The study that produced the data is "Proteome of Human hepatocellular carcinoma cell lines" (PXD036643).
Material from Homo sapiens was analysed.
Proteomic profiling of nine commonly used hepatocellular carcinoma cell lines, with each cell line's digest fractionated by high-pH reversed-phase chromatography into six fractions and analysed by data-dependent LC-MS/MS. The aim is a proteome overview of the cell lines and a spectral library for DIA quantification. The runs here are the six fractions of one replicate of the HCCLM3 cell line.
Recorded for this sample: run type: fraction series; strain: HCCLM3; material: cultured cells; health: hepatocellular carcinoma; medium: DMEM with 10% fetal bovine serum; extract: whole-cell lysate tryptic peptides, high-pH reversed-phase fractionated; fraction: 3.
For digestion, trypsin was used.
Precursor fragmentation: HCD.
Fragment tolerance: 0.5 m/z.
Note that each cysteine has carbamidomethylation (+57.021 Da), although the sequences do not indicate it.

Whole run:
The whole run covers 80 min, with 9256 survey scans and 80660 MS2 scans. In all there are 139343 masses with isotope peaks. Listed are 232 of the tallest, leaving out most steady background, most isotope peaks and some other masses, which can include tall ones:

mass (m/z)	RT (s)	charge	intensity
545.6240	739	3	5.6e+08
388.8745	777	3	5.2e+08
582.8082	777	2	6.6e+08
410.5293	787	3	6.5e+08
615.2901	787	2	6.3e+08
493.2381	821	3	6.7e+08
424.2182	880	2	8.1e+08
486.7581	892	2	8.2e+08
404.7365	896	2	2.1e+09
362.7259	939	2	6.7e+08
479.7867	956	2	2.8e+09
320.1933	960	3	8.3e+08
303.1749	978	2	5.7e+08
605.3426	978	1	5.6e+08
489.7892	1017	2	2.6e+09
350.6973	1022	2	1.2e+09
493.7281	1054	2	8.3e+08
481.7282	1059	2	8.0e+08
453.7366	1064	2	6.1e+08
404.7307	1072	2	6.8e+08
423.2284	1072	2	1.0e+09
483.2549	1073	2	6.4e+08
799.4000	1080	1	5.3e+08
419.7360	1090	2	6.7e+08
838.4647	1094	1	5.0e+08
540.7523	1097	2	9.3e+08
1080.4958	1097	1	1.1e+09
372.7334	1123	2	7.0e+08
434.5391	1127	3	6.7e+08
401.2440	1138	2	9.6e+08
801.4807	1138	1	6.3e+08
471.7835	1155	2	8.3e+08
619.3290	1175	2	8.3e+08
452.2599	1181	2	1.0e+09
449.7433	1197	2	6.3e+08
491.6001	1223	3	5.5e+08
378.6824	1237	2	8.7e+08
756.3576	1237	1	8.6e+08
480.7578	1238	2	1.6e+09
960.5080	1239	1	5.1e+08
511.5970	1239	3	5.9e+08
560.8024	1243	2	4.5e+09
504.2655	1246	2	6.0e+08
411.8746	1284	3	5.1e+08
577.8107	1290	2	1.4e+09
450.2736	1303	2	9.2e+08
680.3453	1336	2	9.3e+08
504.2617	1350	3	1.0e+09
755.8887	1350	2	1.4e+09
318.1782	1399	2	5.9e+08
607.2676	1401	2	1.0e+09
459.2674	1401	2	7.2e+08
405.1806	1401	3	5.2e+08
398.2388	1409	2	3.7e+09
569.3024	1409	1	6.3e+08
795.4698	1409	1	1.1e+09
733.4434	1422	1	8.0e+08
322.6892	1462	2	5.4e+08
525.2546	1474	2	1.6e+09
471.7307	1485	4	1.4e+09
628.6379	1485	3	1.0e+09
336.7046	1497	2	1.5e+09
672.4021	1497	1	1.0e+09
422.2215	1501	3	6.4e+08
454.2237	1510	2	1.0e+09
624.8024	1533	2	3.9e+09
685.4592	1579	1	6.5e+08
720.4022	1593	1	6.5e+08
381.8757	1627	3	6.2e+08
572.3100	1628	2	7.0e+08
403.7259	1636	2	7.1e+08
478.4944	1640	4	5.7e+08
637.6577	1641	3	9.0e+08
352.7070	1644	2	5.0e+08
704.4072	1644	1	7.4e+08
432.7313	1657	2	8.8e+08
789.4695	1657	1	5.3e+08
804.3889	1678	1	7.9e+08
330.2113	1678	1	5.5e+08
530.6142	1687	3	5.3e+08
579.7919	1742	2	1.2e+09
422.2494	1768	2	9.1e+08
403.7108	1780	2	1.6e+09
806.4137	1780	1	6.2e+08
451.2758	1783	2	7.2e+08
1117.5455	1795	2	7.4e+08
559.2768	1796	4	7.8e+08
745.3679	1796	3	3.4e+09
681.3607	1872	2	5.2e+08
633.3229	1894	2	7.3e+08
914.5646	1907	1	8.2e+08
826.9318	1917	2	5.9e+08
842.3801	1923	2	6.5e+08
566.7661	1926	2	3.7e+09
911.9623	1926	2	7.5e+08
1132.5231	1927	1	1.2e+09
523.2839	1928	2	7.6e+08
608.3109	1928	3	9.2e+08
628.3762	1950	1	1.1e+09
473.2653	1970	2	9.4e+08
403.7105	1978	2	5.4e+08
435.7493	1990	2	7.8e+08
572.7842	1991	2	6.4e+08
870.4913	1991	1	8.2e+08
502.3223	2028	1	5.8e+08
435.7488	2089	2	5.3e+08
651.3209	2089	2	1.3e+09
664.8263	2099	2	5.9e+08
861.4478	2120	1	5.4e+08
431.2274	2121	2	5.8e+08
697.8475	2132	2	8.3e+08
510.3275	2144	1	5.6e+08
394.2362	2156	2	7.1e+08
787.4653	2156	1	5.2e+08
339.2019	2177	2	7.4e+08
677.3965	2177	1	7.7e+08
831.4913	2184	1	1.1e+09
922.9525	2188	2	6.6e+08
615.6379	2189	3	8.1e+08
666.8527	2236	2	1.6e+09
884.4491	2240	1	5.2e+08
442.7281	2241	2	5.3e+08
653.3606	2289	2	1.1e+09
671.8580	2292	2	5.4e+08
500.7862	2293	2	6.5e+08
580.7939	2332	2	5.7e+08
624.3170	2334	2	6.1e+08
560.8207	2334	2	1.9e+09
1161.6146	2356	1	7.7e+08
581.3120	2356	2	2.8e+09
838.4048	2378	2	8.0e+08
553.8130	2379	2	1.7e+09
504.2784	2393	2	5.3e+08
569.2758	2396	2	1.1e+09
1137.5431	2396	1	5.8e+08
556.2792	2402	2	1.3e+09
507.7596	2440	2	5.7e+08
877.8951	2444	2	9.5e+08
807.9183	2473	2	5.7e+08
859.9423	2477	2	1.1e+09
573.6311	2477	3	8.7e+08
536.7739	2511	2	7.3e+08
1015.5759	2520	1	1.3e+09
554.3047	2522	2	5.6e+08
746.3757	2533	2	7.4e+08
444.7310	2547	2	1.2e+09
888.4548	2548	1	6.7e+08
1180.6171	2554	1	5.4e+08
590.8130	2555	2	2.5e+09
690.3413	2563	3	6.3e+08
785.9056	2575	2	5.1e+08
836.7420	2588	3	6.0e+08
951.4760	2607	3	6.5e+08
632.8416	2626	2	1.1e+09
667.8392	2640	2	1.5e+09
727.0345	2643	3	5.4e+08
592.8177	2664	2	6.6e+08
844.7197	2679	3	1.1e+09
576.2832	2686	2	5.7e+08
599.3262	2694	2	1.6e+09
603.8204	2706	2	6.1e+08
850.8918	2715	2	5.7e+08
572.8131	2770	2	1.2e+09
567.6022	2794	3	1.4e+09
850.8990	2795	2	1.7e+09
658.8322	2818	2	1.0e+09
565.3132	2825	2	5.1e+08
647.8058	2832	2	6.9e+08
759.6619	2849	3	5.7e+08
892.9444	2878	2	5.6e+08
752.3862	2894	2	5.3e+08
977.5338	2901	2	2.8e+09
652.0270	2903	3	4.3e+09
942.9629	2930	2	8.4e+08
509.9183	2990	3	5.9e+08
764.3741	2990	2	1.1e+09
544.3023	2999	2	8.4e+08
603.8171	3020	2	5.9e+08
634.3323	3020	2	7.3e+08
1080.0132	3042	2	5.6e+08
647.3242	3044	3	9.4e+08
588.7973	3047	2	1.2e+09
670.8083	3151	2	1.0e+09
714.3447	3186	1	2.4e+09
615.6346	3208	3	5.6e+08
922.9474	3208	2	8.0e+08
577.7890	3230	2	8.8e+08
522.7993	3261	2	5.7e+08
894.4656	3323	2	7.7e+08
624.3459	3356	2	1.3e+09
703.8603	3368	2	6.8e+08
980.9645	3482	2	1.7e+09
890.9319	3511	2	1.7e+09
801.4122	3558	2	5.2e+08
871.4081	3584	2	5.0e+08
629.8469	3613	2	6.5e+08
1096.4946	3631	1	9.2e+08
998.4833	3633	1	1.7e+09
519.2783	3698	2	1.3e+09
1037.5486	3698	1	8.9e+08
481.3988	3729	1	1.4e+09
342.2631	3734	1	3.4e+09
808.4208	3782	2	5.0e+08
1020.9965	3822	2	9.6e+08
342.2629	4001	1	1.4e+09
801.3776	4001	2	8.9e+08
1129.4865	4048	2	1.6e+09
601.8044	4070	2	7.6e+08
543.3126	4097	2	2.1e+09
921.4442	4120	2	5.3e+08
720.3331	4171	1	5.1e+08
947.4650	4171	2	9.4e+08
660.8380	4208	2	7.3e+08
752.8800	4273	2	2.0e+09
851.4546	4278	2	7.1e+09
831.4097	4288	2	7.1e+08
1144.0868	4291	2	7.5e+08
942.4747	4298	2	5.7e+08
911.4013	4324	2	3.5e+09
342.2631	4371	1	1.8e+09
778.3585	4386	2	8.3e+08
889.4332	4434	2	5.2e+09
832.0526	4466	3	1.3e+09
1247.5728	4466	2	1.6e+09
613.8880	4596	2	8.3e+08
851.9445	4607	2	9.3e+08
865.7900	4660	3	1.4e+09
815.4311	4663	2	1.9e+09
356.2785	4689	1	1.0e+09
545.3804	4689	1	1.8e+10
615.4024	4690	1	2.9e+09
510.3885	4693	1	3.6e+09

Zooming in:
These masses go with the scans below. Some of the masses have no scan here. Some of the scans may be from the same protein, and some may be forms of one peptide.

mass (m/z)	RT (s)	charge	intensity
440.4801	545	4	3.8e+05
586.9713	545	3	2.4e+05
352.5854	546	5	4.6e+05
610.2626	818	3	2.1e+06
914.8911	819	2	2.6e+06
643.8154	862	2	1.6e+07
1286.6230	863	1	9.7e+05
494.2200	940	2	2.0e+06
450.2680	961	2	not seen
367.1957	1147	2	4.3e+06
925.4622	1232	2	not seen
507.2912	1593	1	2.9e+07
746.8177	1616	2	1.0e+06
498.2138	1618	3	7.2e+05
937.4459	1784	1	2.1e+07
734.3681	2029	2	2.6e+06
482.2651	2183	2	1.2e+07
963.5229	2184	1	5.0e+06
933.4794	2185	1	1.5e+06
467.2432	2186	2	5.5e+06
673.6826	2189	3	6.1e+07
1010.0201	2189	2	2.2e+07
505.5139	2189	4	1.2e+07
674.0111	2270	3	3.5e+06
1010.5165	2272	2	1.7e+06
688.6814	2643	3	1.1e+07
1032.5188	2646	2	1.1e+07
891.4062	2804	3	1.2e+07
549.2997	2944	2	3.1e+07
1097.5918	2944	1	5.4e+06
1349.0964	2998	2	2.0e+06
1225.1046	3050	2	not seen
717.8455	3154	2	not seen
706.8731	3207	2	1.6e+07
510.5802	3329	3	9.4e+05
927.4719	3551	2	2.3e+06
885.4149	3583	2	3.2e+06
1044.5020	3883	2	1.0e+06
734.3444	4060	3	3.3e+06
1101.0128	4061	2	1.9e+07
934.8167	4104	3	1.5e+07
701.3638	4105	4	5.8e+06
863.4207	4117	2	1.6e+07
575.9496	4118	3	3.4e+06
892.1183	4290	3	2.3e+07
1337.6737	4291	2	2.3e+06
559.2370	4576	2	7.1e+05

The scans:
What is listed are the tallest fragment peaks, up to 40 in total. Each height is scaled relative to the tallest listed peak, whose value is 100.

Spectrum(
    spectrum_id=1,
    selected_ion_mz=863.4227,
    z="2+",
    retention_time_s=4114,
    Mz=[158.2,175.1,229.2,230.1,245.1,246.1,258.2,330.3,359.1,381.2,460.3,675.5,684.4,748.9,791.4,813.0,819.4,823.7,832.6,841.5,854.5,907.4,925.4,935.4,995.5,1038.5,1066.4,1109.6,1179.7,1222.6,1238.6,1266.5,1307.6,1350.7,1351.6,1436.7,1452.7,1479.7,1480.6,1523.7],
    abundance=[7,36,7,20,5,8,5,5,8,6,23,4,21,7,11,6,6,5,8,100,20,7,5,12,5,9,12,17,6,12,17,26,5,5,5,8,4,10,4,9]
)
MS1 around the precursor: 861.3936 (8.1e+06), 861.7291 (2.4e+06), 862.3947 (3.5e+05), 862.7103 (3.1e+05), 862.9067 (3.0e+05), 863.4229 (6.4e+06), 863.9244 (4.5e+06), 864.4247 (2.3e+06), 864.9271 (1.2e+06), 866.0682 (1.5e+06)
Ranked matches: {"TQEQLALEMAELTAR and a sodium ion in place of a proton (+21.982 Da), position not fixed by the fragments": "90%"}
Peak annotations: 175.1 -> y1 | 1266.5 -> b11 | 460.3 -> y4 | 230.1 -> b2 | 854.5 -> parent-18(2+) | 1109.6 -> a10 | 1238.6 -> a11 | 1066.4 -> b9 | 935.4 -> b8 | 791.4 -> y7 | 1479.7 -> y13-17 | 1523.7 -> a14 | 1038.5 -> a9 | 246.1 -> y2 | 229.2 -> y2-17 | 907.4 -> a8 | 748.9 -> y13(2+) | 158.2 -> y1-17 | 381.2 -> b3 | 813.0 -> y14(2+) | 330.3 -> y3-17 | 1351.6 -> a12 | 1452.7 -> a13

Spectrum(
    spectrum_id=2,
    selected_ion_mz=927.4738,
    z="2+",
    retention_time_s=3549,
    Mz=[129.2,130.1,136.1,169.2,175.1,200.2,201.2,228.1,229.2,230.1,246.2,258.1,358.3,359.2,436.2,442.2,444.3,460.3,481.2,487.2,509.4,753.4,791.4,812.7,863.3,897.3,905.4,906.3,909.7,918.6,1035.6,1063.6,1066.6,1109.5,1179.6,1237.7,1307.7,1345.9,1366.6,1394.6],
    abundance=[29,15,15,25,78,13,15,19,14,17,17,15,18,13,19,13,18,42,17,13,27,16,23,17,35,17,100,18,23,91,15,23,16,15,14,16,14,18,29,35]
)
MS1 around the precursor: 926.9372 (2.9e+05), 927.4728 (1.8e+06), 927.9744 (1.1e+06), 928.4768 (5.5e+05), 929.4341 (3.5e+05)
Relative to scan 1, this peptide measures about 128.10 Da heavier. Recurring here: scan 1's y1, y2, y4 and y7. Shifted by that mass: that scan's b2 to 358.3 (b3 here), b3 to 509.4 (b4 here), b8 to 1063.6 (b9 here), b11 to 1394.6 (b12 here).
Ranked matches: {"KTQEQLALEMAELTAR with a sodium ion in place of a proton (+21.982 Da); the site is not settled": "90%"}
Peak annotations: 918.6 -> parent-18(2+) | 175.1 -> y1 | 460.3 -> y4 | 863.3 -> y15(2+) | 1394.6 -> b12 | 509.4 -> b4 | 1063.6 -> b9 | 791.4 -> y7 | 228.1 -> y2-18 | 1345.9 -> y12 | 358.3 -> b3 | 230.1 -> b2 | 481.2 -> a4 | 246.2 -> y2 | 1237.7 -> a11 | 1035.6 -> a9 | 442.2 -> y4-18

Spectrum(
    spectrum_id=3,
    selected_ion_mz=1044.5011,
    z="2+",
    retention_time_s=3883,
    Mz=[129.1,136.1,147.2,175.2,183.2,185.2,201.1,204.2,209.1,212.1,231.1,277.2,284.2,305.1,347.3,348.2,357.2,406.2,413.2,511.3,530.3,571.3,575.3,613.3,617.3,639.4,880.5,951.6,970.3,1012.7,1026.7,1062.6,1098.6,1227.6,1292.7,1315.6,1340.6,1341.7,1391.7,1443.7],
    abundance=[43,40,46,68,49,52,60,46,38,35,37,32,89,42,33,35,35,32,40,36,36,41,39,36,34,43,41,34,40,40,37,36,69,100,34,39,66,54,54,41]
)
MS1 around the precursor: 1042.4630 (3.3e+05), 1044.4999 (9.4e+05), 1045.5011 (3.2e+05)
Ranked matches: unknown

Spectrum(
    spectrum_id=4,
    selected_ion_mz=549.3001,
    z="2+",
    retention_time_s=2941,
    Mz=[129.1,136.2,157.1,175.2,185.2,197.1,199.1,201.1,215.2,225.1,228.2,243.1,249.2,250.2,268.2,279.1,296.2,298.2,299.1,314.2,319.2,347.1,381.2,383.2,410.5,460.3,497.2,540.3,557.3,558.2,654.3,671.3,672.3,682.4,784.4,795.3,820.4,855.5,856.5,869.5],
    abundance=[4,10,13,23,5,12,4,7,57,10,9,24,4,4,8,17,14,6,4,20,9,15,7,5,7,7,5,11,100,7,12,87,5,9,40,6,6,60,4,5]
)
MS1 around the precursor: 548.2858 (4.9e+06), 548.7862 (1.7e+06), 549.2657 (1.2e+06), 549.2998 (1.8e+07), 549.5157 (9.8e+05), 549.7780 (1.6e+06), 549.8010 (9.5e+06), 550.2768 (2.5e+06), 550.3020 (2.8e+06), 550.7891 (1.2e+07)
Ranked matches: {"ELAINPLGDR": "99%"}
Peak annotations: 557.3 -> y5 | 671.3 -> y6 | 855.5 -> y8 | 215.2 -> a2 | 784.4 -> y7 | 243.1 -> b2 | 175.2 -> y1 | 314.2 -> b3 | 279.1 -> y5(2+) | 347.1 -> y3 | 296.2 -> b3-18 | 157.1 -> y1-18 | 654.3 -> y6-17 | 225.1 -> b2-18 | 460.3 -> y4 | 558.2 -> y5 13C | 672.3 -> y6 13C | 856.5 -> y8 13C

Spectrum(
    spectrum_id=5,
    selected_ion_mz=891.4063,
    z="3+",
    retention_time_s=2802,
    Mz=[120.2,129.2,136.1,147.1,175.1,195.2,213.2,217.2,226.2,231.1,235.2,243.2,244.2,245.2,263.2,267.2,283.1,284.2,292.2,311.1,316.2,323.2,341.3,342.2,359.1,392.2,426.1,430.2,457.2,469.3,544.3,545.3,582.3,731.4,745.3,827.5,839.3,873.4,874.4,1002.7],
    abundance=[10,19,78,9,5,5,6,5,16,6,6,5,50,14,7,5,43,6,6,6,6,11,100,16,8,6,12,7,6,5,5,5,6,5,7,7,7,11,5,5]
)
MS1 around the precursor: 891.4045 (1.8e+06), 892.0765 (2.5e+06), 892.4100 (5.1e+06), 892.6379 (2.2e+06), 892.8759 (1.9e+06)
Ranked matches: {"YFDENAAEDFEKHESVEYKPPK": "90%"}
Peak annotations: 341.3 -> y3 | 136.1 -> imm Y | 244.2 -> y2 | 283.1 -> a2 | 129.2 -> y1-18 | 226.2 -> y2-18 | 426.1 -> b3 | 323.2 -> y3-18 | 120.2 -> imm F | 147.1 -> y1 | 311.1 -> b2 | 235.2 -> y4(2+) | 1002.7 -> y17(2+) | 469.3 -> y4

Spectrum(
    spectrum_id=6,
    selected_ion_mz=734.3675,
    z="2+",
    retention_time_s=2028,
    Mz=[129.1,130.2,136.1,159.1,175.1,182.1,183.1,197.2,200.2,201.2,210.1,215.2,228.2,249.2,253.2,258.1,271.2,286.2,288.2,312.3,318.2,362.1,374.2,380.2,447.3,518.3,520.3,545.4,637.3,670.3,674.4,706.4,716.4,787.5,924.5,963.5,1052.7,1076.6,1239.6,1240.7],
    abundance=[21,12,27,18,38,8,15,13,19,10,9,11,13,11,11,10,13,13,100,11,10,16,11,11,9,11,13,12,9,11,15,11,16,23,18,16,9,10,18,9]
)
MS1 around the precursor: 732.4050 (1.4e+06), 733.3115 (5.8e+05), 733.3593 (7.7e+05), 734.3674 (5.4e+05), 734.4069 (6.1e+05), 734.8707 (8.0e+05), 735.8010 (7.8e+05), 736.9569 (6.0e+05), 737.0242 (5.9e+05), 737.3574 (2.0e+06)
Ranked matches: {"WTQQHLEAADIR": "99%"}
Peak annotations: 288.2 -> y2 or b2 | 175.1 -> y1 | 787.5 -> y7 | 924.5 -> y8 | 674.4 -> y6 | 271.2 -> y2-17 or b2-17 | 545.4 -> y5 | 1052.7 -> y9

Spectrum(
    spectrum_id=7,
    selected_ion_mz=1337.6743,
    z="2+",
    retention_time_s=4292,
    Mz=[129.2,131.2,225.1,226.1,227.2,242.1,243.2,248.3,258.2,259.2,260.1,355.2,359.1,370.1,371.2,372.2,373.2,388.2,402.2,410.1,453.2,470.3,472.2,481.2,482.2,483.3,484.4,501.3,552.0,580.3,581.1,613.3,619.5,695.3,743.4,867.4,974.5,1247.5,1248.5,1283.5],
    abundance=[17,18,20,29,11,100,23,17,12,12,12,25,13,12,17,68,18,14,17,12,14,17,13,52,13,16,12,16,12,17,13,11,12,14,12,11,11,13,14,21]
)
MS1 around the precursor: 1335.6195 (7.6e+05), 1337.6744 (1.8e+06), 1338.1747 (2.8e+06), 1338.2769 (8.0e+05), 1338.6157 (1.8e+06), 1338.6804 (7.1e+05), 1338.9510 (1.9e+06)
Ranked matches: {"LQIQCVVEDDKVGTDLLEEEITK": "90%"}
Peak annotations: 242.1 -> b2 | 355.2 -> b3 | 225.1 -> b2-17 | 248.3 -> y2 | 129.2 -> y1-18 | 483.3 -> b4 | 472.2 -> y4-18 | 1247.5 -> y11 | 619.5 -> y5 | 974.5 -> y8

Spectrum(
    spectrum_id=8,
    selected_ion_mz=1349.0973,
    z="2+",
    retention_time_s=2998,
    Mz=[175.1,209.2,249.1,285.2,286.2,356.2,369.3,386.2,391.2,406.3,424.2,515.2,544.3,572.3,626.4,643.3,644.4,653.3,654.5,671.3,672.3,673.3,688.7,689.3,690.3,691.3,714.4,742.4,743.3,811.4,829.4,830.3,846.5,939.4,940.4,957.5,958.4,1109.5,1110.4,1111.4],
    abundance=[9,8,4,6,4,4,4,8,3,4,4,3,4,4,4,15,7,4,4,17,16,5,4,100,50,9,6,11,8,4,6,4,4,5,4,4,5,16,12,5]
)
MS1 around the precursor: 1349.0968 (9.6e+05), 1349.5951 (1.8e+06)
Ranked matches: {"VGETFHASQPSMTVDGFTDPSNSER with an M+1 precursor": "90%"}
Peak annotations: 689.3 -> y6 | 690.3 -> y6 13C | 671.3 -> b6 | 1109.5 -> y10 | 643.3 -> a6 | 1110.4 -> y10 13C | 742.4 -> b7 | 175.1 -> y1 | 714.4 -> a7 | 829.4 -> b8 | 939.4 -> b9-18 | 957.5 -> b9 | 811.4 -> b8-18 | 653.3 -> b6-18 | 830.3 -> b8 13C | 369.3 -> b4-18 | 391.2 -> y3

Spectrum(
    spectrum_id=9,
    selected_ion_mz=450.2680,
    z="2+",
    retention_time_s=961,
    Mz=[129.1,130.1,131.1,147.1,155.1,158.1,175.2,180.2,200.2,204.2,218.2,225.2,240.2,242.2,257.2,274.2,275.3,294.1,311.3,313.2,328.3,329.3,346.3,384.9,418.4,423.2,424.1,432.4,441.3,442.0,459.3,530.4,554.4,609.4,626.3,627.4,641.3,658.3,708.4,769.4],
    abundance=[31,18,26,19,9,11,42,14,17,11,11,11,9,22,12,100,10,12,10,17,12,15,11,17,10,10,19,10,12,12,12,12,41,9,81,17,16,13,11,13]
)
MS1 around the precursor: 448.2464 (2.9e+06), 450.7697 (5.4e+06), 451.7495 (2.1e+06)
Ranked matches: {"LQQAIQAK": "99%"}
Peak annotations: 554.4 -> b5 | 129.1 -> y1-18 | 242.2 -> b2 | 147.1 -> y1 | 200.2 -> y2-18 | 641.3 -> y6-17 | 769.4 -> y7-17 | 658.3 -> y6 | 328.3 -> y3-18 | 530.4 -> y5 | 459.3 -> y4 | 218.2 -> y2 | 346.3 -> y3 | 225.2 -> b2-17 | 423.2 -> b4-18

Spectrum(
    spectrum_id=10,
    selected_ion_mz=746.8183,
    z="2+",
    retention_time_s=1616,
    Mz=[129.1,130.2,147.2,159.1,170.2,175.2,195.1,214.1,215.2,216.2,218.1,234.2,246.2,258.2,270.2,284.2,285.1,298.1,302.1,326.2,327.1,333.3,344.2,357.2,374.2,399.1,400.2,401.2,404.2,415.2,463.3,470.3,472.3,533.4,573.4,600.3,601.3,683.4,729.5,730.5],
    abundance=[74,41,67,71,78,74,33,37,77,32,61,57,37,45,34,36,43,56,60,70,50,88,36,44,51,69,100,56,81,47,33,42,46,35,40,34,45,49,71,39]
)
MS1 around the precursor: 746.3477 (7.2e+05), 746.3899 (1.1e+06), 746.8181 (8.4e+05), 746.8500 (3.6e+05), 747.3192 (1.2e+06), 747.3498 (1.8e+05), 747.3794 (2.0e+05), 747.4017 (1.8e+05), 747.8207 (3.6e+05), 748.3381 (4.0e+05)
Ranked matches: {"NMQWDHCTSVSK": "90%"}
Peak annotations: 333.3 -> y3 | 129.1 -> y1-18 | 159.1 -> imm W | 147.2 -> y1 | 218.1 -> a2 | 234.2 -> y2 | 374.2 -> b3 | 246.2 -> b2

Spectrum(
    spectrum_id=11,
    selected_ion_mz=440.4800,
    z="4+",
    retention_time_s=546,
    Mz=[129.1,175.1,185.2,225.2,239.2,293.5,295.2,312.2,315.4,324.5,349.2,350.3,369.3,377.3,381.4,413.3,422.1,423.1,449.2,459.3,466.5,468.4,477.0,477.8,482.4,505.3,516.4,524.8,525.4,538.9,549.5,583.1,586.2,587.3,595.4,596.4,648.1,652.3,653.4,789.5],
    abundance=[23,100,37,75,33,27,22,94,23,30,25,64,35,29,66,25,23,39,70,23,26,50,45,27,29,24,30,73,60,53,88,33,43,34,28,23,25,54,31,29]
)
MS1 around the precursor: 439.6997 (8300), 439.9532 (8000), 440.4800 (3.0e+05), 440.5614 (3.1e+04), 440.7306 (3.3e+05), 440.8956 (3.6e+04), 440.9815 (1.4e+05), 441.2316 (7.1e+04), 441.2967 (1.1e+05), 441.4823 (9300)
Ranked matches: {"LVRPEGHQQQHHHR": "99%"}
Peak annotations: 175.1 -> y1 | 312.2 -> y2 | 549.5 -> y13(3+) | 225.2 -> y3(2+) | 449.2 -> y3 | 652.3 -> b6 | 586.2 -> y4 | 185.2 -> a2 or b3(2+) | 369.3 -> b3 | 583.1 -> y9(2+) | 324.5 -> y7(3+) | 516.4 -> y12(3+) | 789.5 -> b7 | 595.4 -> b5 | 459.3 -> b8(2+) | 295.2 -> y2-17

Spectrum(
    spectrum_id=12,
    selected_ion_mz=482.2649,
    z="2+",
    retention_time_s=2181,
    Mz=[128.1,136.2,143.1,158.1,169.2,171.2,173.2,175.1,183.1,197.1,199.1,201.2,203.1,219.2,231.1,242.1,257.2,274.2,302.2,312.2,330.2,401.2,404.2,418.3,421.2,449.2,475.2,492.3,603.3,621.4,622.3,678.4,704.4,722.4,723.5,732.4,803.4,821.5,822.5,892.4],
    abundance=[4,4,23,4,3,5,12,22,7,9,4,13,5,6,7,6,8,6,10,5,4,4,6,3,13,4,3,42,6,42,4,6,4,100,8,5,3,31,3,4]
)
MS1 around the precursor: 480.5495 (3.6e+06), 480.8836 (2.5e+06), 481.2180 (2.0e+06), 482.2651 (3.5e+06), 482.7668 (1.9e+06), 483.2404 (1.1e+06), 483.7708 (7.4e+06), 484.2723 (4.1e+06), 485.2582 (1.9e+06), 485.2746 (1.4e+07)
Ranked matches: {"AAVTEAFVR": "99%"}
Peak annotations: 722.4 -> y6 | 621.4 -> y5 | 492.3 -> y4 | 821.5 -> y7 | 143.1 -> b2 | 175.1 -> y1 | 421.2 -> y3 | 302.2 -> y5-18(2+) | 723.5 -> y6 13C | 257.2 -> y2-17 | 242.1 -> b3 | 274.2 -> y2 | 404.2 -> y3-17 | 603.3 -> y5-18 | 892.4 -> y8 | 622.3 -> y5 13C | 158.1 -> y1-17 | 704.4 -> y6-18 | 475.2 -> y4-17 | 803.4 -> y7-18 | 822.5 -> y7 13C

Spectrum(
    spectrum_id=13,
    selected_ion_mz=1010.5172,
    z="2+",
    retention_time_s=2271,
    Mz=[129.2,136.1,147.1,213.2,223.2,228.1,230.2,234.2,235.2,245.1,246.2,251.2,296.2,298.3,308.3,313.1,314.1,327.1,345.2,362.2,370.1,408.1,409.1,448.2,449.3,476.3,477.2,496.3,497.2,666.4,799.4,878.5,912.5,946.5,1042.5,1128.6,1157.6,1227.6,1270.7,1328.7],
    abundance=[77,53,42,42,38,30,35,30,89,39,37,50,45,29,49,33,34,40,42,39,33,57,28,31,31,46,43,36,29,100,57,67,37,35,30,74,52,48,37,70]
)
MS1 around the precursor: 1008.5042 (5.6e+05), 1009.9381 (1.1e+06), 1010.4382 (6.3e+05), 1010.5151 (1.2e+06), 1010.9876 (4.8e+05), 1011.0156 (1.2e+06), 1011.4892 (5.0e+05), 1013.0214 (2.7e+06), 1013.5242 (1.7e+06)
Ranked matches: {"TKDEYLIN[+0.9840]SQTTEHIVK": "95%"}
Peak annotations: 129.2 -> y1-18 | 136.1 -> imm Y | 1157.6 -> y10 | 345.2 -> b3 | 147.1 -> y1 | 213.2 -> b2-17 | 327.1 -> b3-18 | 1270.7 -> y11 | 496.3 -> y4 | 230.2 -> b2 | 1042.5 -> y9 | 228.1 -> y2-18

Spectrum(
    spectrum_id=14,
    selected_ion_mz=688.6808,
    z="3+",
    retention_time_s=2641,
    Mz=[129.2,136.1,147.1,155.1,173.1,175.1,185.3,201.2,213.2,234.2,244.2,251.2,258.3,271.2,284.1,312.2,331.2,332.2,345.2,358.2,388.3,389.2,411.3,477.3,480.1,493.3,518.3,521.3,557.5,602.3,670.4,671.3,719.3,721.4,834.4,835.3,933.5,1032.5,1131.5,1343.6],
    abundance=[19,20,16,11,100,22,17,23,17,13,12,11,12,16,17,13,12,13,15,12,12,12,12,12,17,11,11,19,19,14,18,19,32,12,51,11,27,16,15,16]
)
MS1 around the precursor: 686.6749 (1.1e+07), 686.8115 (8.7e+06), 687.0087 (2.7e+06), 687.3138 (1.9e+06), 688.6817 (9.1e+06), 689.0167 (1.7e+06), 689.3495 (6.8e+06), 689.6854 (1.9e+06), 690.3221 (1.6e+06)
Ranked matches: {"SLGNVIHPDVVVN[+0.9840]GGQDQSK": "99%"}
Peak annotations: 173.1 -> a2 | 834.4 -> y8 | 719.3 -> y7 | 933.5 -> y9 or b9 | 201.2 -> b2 | 129.2 -> y1-18 | 557.5 -> b11-18(2+) or y11-18(2+) | 1032.5 -> y10 or b10 | 147.1 -> y1 | 1343.6 -> y13 | 1131.5 -> y11 or b11 | 345.2 -> y3-17 | 234.2 -> y2 | 721.4 -> b7 or b15-18(2+) | 258.3 -> b3 | 477.3 -> y4 | 835.3 -> y8 13C

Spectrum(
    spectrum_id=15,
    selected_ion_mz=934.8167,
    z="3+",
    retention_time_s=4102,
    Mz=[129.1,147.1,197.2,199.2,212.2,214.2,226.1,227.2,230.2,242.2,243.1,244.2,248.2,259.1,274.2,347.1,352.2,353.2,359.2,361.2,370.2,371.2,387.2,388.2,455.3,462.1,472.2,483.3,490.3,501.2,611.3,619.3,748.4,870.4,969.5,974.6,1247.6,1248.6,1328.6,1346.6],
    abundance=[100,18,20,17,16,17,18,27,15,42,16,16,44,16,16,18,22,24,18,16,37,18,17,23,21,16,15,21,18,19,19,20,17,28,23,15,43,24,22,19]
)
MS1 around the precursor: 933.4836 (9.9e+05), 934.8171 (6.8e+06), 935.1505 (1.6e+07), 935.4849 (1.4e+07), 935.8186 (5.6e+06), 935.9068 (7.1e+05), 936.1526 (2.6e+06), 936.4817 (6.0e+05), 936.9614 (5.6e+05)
Relative to scan 7, this peptide measures about 128.09 Da heavier. Recurring here: that scan's y2, y5, y8 and y11. Moved by the same mass: scan 7's b2 to 370.2 (b3 here), b3 to 483.3 (b4 here), b4 to 611.3 (b5 here).
Ranked matches: {"KLQIQCVVEDDKVGTDLLEEEITK": "99%"}
Peak annotations: 129.1 -> y1-18 | 248.2 -> y2 | 1247.6 -> y11 | 242.2 -> b2 | 370.2 -> b3 | 870.4 -> b7 | 1248.6 -> y11 13C | 353.2 -> b3-17 | 969.5 -> b8 | 1328.6 -> b11 or b23(2+) | 352.2 -> b3-18 | 455.3 -> a4 | 483.3 -> b4 | 619.3 -> y5 | 1346.6 -> y12 | 611.3 -> b5 | 147.1 -> y1 | 490.3 -> y4 | 214.2 -> a2 | 748.4 -> y6 | 361.2 -> y3 | 472.2 -> y4-18 | 230.2 -> y2-18 | 974.6 -> y8

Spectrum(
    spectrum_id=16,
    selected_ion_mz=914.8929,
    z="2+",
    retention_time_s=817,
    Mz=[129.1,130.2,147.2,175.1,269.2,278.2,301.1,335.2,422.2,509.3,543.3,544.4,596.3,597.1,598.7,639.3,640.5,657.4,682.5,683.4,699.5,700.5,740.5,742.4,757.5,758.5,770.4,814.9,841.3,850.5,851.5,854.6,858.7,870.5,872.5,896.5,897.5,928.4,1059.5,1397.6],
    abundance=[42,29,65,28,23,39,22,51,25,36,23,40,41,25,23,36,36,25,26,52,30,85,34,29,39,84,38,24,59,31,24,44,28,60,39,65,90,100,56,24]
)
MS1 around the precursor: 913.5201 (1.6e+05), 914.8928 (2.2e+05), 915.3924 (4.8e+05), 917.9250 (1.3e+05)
Ranked matches: {"ISSGSGGSHMSGTSSSSGMK": "99%"}
Peak annotations: 928.4 -> y10 | 147.2 -> y1 | 841.3 -> y9 | 1059.5 -> y11 | 683.4 -> y7 | 335.2 -> y3 | 129.1 -> y1-18 | 596.3 -> y6 | 278.2 -> y2 | 770.4 -> b9 | 509.3 -> y5 | 699.5 -> y15(2+) | 742.4 -> a9 | 858.7 -> y19(2+) | 422.2 -> y4 | 814.9 -> y18(2+) | 1397.6 -> y15 | 598.7 -> y12(2+)

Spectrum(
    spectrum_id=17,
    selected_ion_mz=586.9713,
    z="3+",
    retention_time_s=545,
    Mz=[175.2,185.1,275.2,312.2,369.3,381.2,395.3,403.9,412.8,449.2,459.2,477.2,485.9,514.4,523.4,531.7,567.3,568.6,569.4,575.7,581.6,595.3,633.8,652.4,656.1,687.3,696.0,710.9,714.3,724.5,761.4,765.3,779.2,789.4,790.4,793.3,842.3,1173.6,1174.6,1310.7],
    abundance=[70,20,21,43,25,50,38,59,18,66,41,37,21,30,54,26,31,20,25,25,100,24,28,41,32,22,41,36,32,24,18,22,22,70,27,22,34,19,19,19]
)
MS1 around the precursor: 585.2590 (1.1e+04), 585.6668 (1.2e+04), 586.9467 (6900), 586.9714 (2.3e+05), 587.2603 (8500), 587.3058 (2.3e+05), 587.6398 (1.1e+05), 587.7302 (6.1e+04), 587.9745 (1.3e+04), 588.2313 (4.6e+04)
Same neutral mass as scan 11, in a different charge state and at about the same time. Recurring here: scan 11's b3, b5, b6, b7, b8(2+), y1, y2 and y3.
Ranked matches: {"LVRPEGHQQQHHHR": "99%"}
Peak annotations: 789.4 -> b7 | 175.2 -> y1 | 449.2 -> y3 | 523.4 -> b9(2+) | 312.2 -> y2 | 459.2 -> b8(2+) | 652.4 -> b6 | 696.0 -> y11(2+) | 395.3 -> b7(2+) | 842.3 -> y6 | 656.1 -> b11(2+) | 714.3 -> y5 | 514.4 -> b9-18(2+) | 790.4 -> b7 13C | 369.3 -> b3 | 724.5 -> b12(2+) | 595.3 -> b5 | 793.3 -> b13(2+) | 485.9 -> y7(2+) | 185.1 -> a2 or b3(2+) | 1173.6 -> b10 | 1310.7 -> b11 | 761.4 -> a7

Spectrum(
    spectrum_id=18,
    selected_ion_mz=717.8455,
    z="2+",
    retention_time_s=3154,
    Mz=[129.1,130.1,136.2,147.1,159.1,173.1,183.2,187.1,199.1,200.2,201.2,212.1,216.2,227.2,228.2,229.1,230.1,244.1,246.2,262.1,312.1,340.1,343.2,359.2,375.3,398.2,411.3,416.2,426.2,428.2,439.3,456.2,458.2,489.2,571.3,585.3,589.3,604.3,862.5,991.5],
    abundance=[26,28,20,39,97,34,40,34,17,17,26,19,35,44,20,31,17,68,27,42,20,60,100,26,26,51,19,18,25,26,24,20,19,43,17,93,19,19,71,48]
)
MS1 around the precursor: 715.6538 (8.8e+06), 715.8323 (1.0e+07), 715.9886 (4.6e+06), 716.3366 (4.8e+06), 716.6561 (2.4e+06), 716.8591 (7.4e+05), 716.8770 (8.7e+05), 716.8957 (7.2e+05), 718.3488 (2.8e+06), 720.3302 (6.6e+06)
Ranked matches: {"EAGWEGGYPEIVK": "99%"}
Peak annotations: 159.1 -> imm W | 585.3 -> y5 | 862.5 -> y8 | 991.5 -> y9 | 183.2 -> b2-18 | 147.1 -> y1 | 173.1 -> a2 | 130.1 -> y1-17 | 246.2 -> y2 | 201.2 -> b2 | 129.1 -> y1-18 | 359.2 -> y3 | 426.2 -> b4-18 | 136.2 -> imm Y | 589.3 -> y10(2+) | 416.2 -> a4

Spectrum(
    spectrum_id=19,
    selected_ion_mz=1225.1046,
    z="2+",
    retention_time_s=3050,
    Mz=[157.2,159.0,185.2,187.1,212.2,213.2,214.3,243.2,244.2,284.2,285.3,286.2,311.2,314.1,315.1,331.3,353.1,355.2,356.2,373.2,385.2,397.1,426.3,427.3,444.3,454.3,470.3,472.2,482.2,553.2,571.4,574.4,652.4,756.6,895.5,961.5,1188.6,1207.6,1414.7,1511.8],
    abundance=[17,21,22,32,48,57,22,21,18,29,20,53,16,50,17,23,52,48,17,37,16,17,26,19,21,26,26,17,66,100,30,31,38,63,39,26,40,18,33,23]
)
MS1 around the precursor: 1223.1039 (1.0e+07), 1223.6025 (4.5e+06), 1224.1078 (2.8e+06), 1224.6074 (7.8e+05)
Ranked matches: {"SVGEVVPNVGPPEGAVTCETPTPR": "85%"}
Peak annotations: 553.2 -> b6-18 | 756.6 -> y14(2+) | 355.2 -> b4-18 | 1188.6 -> y11 | 373.2 -> b4 or y3 | 1414.7 -> y13 | 187.1 -> b2 | 571.4 -> y5 or b6 | 470.3 -> y4 | 454.3 -> b5-18 | 961.5 -> y8 | 1511.8 -> y14 | 159.0 -> a2 | 444.3 -> a5 | 157.2 -> y1-18 | 472.2 -> b5

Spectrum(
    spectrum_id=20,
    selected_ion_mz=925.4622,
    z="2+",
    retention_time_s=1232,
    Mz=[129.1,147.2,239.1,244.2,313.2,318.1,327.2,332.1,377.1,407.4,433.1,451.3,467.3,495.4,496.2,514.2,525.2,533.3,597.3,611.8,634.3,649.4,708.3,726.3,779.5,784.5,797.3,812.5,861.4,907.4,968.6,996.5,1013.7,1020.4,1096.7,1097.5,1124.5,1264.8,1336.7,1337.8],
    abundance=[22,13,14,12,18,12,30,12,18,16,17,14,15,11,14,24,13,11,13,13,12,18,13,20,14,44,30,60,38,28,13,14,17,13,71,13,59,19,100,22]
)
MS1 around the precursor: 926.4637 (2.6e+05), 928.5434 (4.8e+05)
Ranked matches: {"GIRPAPGYPSQPDHTEK": "99%"}
Peak annotations: 1336.7 -> b13 | 812.5 -> b8 | 1124.5 -> b11 | 327.2 -> b3 | 514.2 -> y4 | 1337.8 -> b13 13C | 129.1 -> y1-18 | 726.3 -> y6 | 377.1 -> y3 | 649.4 -> b7 | 467.3 -> a5 | 996.5 -> b10 | 496.2 -> y4-18 | 708.3 -> y6-18 | 147.2 -> y1 | 1020.4 -> y9-18 | 968.6 -> a10 | 495.4 -> b5

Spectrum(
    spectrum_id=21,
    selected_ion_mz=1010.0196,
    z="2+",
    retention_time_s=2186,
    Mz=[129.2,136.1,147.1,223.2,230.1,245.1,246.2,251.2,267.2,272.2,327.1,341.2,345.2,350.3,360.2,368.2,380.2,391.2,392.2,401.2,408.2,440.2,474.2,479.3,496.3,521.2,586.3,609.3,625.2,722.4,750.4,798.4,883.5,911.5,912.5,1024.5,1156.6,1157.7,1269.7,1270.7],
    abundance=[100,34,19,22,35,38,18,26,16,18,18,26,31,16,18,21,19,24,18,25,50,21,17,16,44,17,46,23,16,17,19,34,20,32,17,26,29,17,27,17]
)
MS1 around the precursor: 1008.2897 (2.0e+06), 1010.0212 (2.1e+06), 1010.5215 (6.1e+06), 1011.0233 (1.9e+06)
Compared with scan 13, the neutral mass is about 1.00 Da lighter. The peaks in common include scan 13's b2, b3, y1 and y4.
Ranked matches: {"TKDEYLINSQTTEHIVK": "99%"}
Peak annotations: 129.2 -> y1-18 | 496.3 -> y4 | 230.1 -> b2 | 136.1 -> imm Y | 345.2 -> b3 | 1156.6 -> y10 | 1269.7 -> y11 | 341.2 -> y3-18 | 1024.5 -> y9-18 | 609.3 -> a5 | 750.4 -> b6 | 147.1 -> y1 | 327.1 -> b3-18 | 246.2 -> y2 | 474.2 -> b4 | 722.4 -> a6 | 1157.7 -> y10 13C | 1270.7 -> y11 13C | 479.3 -> y4-17

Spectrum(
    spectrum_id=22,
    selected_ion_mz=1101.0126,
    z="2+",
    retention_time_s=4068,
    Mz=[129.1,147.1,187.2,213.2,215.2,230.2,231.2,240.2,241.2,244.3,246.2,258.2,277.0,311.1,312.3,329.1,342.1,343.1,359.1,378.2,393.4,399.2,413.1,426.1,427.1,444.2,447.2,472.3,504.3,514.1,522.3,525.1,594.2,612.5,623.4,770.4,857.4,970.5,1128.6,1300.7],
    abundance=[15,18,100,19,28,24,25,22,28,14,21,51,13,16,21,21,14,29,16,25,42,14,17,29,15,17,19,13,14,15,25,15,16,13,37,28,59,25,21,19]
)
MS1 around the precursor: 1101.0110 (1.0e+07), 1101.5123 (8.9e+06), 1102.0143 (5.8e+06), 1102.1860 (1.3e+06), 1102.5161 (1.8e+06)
Ranked matches: {"TIQEADQDGDSAISFTEFVK": "99%"}
Peak annotations: 187.2 -> a2 | 857.4 -> y7 | 393.4 -> y3 | 623.4 -> y5 | 343.1 -> b3 | 215.2 -> b2 | 770.4 -> y6 | 522.3 -> y4 | 970.5 -> y8 | 246.2 -> y2 | 1128.6 -> y10 | 1300.7 -> y12 | 147.1 -> y1 | 444.2 -> a4 | 129.1 -> y1-18 | 525.1 -> b5-18 | 504.3 -> y4-18 | 472.3 -> b4

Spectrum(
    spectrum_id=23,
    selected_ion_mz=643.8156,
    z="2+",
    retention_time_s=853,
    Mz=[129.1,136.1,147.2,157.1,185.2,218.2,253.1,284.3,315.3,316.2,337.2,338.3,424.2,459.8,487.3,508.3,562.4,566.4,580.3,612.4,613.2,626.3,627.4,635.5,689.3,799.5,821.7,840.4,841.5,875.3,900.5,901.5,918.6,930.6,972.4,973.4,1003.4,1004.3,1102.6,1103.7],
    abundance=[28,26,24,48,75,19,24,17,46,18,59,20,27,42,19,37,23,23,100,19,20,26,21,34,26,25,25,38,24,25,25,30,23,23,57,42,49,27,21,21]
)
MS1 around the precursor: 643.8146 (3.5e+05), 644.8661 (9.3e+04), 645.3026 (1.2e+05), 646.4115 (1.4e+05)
Ranked matches: {"ALVYGHHGDPAK with a sodium ion in place of a proton (+21.982 Da); the site is not settled": "90%"}
Peak annotations: 185.2 -> b2 | 972.4 -> b9 | 1003.4 -> y9 | 157.1 -> a2 | 315.3 -> y3 | 973.4 -> b9 13C | 840.4 -> y8 | 129.1 -> y1-18 | 1004.3 -> y9 13C | 136.1 -> imm Y | 841.5 -> y8 13C | 147.2 -> y1 | 1102.6 -> y10 | 218.2 -> y2 | 284.3 -> b3

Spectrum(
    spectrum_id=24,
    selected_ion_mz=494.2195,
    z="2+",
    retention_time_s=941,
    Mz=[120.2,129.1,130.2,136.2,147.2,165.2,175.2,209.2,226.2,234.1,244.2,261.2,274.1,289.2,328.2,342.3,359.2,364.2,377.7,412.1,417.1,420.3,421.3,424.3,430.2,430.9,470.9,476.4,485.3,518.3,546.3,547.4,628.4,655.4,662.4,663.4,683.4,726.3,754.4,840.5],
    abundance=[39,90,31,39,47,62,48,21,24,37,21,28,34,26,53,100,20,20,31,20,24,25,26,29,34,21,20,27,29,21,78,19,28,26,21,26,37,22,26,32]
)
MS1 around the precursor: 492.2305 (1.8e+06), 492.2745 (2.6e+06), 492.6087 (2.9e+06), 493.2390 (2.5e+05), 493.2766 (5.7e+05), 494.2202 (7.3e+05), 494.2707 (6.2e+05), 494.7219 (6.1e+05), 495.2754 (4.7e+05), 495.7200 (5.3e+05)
Ranked matches: {"FCQQYNK": "95%"}
Peak annotations: 129.1 -> y1-18 | 546.3 -> b4-18 | 147.2 -> y1 | 136.2 -> imm Y | 840.5 -> y6 | 485.3 -> parent-18(2+) | 424.3 -> y3 | 261.2 -> y2 | 663.4 -> y5-17 | 244.2 -> y2-17 | 547.4 -> b4-18 13C

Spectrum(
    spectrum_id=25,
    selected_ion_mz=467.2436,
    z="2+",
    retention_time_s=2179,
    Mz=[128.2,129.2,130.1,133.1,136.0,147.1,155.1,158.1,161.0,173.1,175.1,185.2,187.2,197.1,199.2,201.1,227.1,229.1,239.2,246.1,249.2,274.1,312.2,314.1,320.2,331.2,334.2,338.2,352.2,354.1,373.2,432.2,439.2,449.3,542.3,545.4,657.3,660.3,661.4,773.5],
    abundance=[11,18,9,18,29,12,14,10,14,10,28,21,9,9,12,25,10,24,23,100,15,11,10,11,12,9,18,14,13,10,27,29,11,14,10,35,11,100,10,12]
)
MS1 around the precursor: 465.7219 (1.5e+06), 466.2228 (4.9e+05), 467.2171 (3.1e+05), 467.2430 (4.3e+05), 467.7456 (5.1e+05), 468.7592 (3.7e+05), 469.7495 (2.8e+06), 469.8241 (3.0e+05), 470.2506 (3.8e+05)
Ranked matches: {"CIDITGVR": "99%"}
Peak annotations: 660.3 -> y6 or b6 | 246.1 -> a2 | 545.4 -> y5 | 432.2 -> y4 | 175.1 -> y1 | 773.5 -> y7 | 274.1 -> b2 or y2 | 331.2 -> y3

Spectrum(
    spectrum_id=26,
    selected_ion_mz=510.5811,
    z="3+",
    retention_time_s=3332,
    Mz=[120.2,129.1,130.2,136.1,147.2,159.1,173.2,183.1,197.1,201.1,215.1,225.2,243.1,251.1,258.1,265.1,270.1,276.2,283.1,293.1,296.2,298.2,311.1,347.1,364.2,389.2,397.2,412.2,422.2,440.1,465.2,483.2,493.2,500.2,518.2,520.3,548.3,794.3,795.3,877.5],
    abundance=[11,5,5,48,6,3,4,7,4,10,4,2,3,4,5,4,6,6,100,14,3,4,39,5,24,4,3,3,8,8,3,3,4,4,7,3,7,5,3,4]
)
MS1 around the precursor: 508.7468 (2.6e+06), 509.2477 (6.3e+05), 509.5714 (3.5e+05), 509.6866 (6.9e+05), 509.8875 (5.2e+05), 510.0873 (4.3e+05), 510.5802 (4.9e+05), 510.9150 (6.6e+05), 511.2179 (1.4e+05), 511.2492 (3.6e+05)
Ranked matches: {"EWLHMDTVELEK": "90%"}
Peak annotations: 548.3 -> b4-18 | 518.2 -> y4 | 147.2 -> y1 | 276.2 -> y2 | 258.1 -> y2-18 | 794.3 -> b6-18 | 129.1 -> y1-18 | 500.2 -> y4-18 | 298.2 -> b2-18 | 389.2 -> y3 | 795.3 -> b6-18 13C | 159.1 -> imm W

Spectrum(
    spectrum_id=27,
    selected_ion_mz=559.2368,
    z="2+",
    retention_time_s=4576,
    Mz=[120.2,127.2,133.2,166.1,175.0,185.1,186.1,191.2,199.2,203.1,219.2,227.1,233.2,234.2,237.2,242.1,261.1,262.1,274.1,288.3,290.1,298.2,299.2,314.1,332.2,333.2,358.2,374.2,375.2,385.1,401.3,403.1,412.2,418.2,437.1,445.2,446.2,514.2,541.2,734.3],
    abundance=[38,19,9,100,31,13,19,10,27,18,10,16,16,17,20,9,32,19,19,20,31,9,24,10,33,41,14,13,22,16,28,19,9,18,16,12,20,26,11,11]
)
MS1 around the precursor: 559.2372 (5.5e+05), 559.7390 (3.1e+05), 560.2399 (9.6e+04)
Ranked matches: {"AMELCEFAF": "99%"}
Peak annotations: 166.1 -> y1 | 120.2 -> imm F | 332.2 -> b3 | 175.0 -> a2 | 237.2 -> y2 | 203.1 -> b2 | 185.1 -> b2-18 | 445.2 -> b4 | 734.3 -> b6 | 314.1 -> b3-18 | 219.2 -> y2-18

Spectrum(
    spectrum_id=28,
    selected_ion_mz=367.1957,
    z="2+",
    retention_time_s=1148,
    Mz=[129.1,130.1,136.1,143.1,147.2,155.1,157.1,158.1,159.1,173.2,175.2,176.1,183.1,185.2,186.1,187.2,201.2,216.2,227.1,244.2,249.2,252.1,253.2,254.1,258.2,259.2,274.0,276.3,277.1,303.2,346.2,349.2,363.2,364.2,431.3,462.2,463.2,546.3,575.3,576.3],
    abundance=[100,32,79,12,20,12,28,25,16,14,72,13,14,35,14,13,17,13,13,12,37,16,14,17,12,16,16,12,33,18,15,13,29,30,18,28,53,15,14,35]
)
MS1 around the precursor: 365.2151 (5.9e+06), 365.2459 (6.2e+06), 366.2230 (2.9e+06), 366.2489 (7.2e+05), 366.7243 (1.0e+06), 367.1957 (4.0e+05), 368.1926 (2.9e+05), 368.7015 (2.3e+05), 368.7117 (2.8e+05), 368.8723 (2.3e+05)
Ranked matches: {"QSSAGGVK": "55%", "TATPSTR": "15%"}
The fragments do not clearly separate these candidates.
Peak annotations (first sequence): 129.1 -> y1-18 | 147.2 -> y1 | 303.2 -> b3 or y3 | 431.3 -> y5 | 216.2 -> b2 or y5(2+)

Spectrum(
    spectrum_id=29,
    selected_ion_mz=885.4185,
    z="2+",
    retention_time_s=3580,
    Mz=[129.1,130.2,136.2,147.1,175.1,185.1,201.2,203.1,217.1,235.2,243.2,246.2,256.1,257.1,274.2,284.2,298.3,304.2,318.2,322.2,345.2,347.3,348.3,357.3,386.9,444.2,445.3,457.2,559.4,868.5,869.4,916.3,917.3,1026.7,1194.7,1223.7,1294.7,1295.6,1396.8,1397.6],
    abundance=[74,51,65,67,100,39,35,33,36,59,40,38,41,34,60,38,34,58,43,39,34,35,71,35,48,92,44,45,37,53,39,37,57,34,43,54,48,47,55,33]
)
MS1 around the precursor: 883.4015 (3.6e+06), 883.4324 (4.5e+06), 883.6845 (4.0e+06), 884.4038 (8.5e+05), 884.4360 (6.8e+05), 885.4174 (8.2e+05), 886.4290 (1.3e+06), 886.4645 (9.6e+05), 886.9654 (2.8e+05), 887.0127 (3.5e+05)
Ranked matches: {"MADSAASLEQQLEQVK plus a sodium ion in place of a proton (+21.982 Da), site not determined": "90%"}
Peak annotations: 175.1 -> a2 | 129.1 -> y1-18 | 147.1 -> y1 | 1396.8 -> b13 | 1223.7 -> y10 | 1294.7 -> y11 | 1295.6 -> y11 13C | 318.2 -> b3 | 185.1 -> b2-18 | 246.2 -> y2 | 203.1 -> b2 | 1397.6 -> b13 13C

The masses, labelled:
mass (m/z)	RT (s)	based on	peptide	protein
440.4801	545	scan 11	LVRPEGHQQQHHHR	FBXO44
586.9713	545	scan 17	LVRPEGHQQQHHHR	FBXO44
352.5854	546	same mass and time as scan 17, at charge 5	LVRPEGHQQQHHHR	FBXO44
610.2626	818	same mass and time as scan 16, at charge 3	ISSGSGGSHMSGTSSSSGMK	MED1
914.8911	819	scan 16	ISSGSGGSHMSGTSSSSGMK	MED1
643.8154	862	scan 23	ALVYGHHGDPAK, carrying a sodium ion in place of a proton (+21.982 Da) at an undetermined site	MECR
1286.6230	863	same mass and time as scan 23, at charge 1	ALVYGHHGDPAK, carrying a sodium ion in place of a proton (+21.982 Da) at an undetermined site	MECR
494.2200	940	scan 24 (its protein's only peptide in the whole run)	FCQQYNK	FASTKD1 (rests on one peptide)
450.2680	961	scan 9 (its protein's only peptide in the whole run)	LQQAIQAK	ATXN1 (rests on one peptide)
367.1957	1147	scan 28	QSSAGGVK (uncertain)	SPANXA1 (or a close relative), if the peptide is right
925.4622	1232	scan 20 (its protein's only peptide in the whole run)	GIRPAPGYPSQPDHTEK	MTR (rests on one peptide)
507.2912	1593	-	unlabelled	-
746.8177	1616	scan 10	NMQWDHCTSVSK	ATM
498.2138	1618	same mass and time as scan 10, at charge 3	NMQWDHCTSVSK	ATM
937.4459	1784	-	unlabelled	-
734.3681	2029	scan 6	WTQQHLEAADIR	NOTCH2
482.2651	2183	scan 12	AAVTEAFVR	VARS1
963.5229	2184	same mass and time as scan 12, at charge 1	AAVTEAFVR	VARS1
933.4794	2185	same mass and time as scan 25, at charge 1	CIDITGVR	LMAN2
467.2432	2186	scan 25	CIDITGVR	LMAN2
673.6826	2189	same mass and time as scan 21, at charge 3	TKDEYLINSQTTEHIVK	IARS2
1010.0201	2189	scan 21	TKDEYLINSQTTEHIVK	IARS2
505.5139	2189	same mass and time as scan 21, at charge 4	TKDEYLINSQTTEHIVK	IARS2
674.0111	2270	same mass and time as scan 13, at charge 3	TKDEYLIN[+0.9840]SQTTEHIVK	IARS2
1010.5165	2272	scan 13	TKDEYLIN[+0.9840]SQTTEHIVK	IARS2
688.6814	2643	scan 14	SLGNVIHPDVVVN[+0.9840]GGQDQSK	IARS2
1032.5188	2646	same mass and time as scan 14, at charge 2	SLGNVIHPDVVVN[+0.9840]GGQDQSK	IARS2
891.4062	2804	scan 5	YFDENAAEDFEKHESVEYKPPK	USP15
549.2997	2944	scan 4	ELAINPLGDR	CHP1
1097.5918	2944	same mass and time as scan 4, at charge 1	ELAINPLGDR	CHP1
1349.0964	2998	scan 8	VGETFHASQPSMTVDGFTDPSNSER with an M+1 precursor	SMAD3
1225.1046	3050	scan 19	SVGEVVPNVGPPEGAVTCETPTPR	RPAP1
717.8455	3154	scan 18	EAGWEGGYPEIVK	NSUN2
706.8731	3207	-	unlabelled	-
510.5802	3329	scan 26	EWLHMDTVELEK	RPAP1
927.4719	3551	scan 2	KTQEQLALEMAELTAR and a sodium ion in place of a proton (+21.982 Da), position not fixed by the fragments	MSN
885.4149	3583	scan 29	MADSAASLEQQLEQVK with a sodium ion in place of a proton (+21.982 Da) (unlocalised)	GOLGA3
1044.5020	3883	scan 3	unlabelled	-
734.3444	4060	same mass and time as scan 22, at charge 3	TIQEADQDGDSAISFTEFVK	CHP1
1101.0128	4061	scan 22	TIQEADQDGDSAISFTEFVK	CHP1
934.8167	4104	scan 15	KLQIQCVVEDDKVGTDLLEEEITK	EEF1D
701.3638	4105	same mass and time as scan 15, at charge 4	KLQIQCVVEDDKVGTDLLEEEITK	EEF1D
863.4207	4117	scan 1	TQEQLALEMAELTAR with a sodium ion in place of a proton (+21.982 Da) (unlocalised)	MSN
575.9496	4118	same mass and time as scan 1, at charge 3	TQEQLALEMAELTAR with a sodium ion in place of a proton (+21.982 Da) (unlocalised)	MSN
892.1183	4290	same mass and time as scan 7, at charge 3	LQIQCVVEDDKVGTDLLEEEITK	EEF1D
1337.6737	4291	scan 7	LQIQCVVEDDKVGTDLLEEEITK	EEF1D
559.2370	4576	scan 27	AMELCEFAF	SMAD3

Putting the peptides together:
- Scans 1 and 2: 2 peptides of Moesin (MSN, P26038). These scans cover residues 412-427 of its 577 residues.
- Scans 4 and 22: 2 peptides of Calcineurin B homologous protein 1 (CHP1, Q99653). These scans cover residues 56-65 and 159-178 of its 195 residues.
- Scans 7 and 15: 2 peptides of Elongation factor 1-delta (EEF1D, P29692). These scans cover residues 242-265 of its 281 residues.
- Scans 8 and 27: 2 peptides of Mothers against decapentaplegic homolog 3 (SMAD3, P84022). These scans cover residues 105-113 and 244-268 of its 425 residues.
- Scans 13, 14 and 21: 2 peptides of Isoleucine--tRNA ligase, mitochondrial (IARS2, Q9NSE4). These scans cover residues 539-555 and 668-687 of its 1012 residues.
- Scans 19 and 26: 2 peptides of RNA polymerase II-associated protein 1 (RPAP1, Q9BWH6). These scans cover residues 168-191 and 325-336 of its 1393 residues.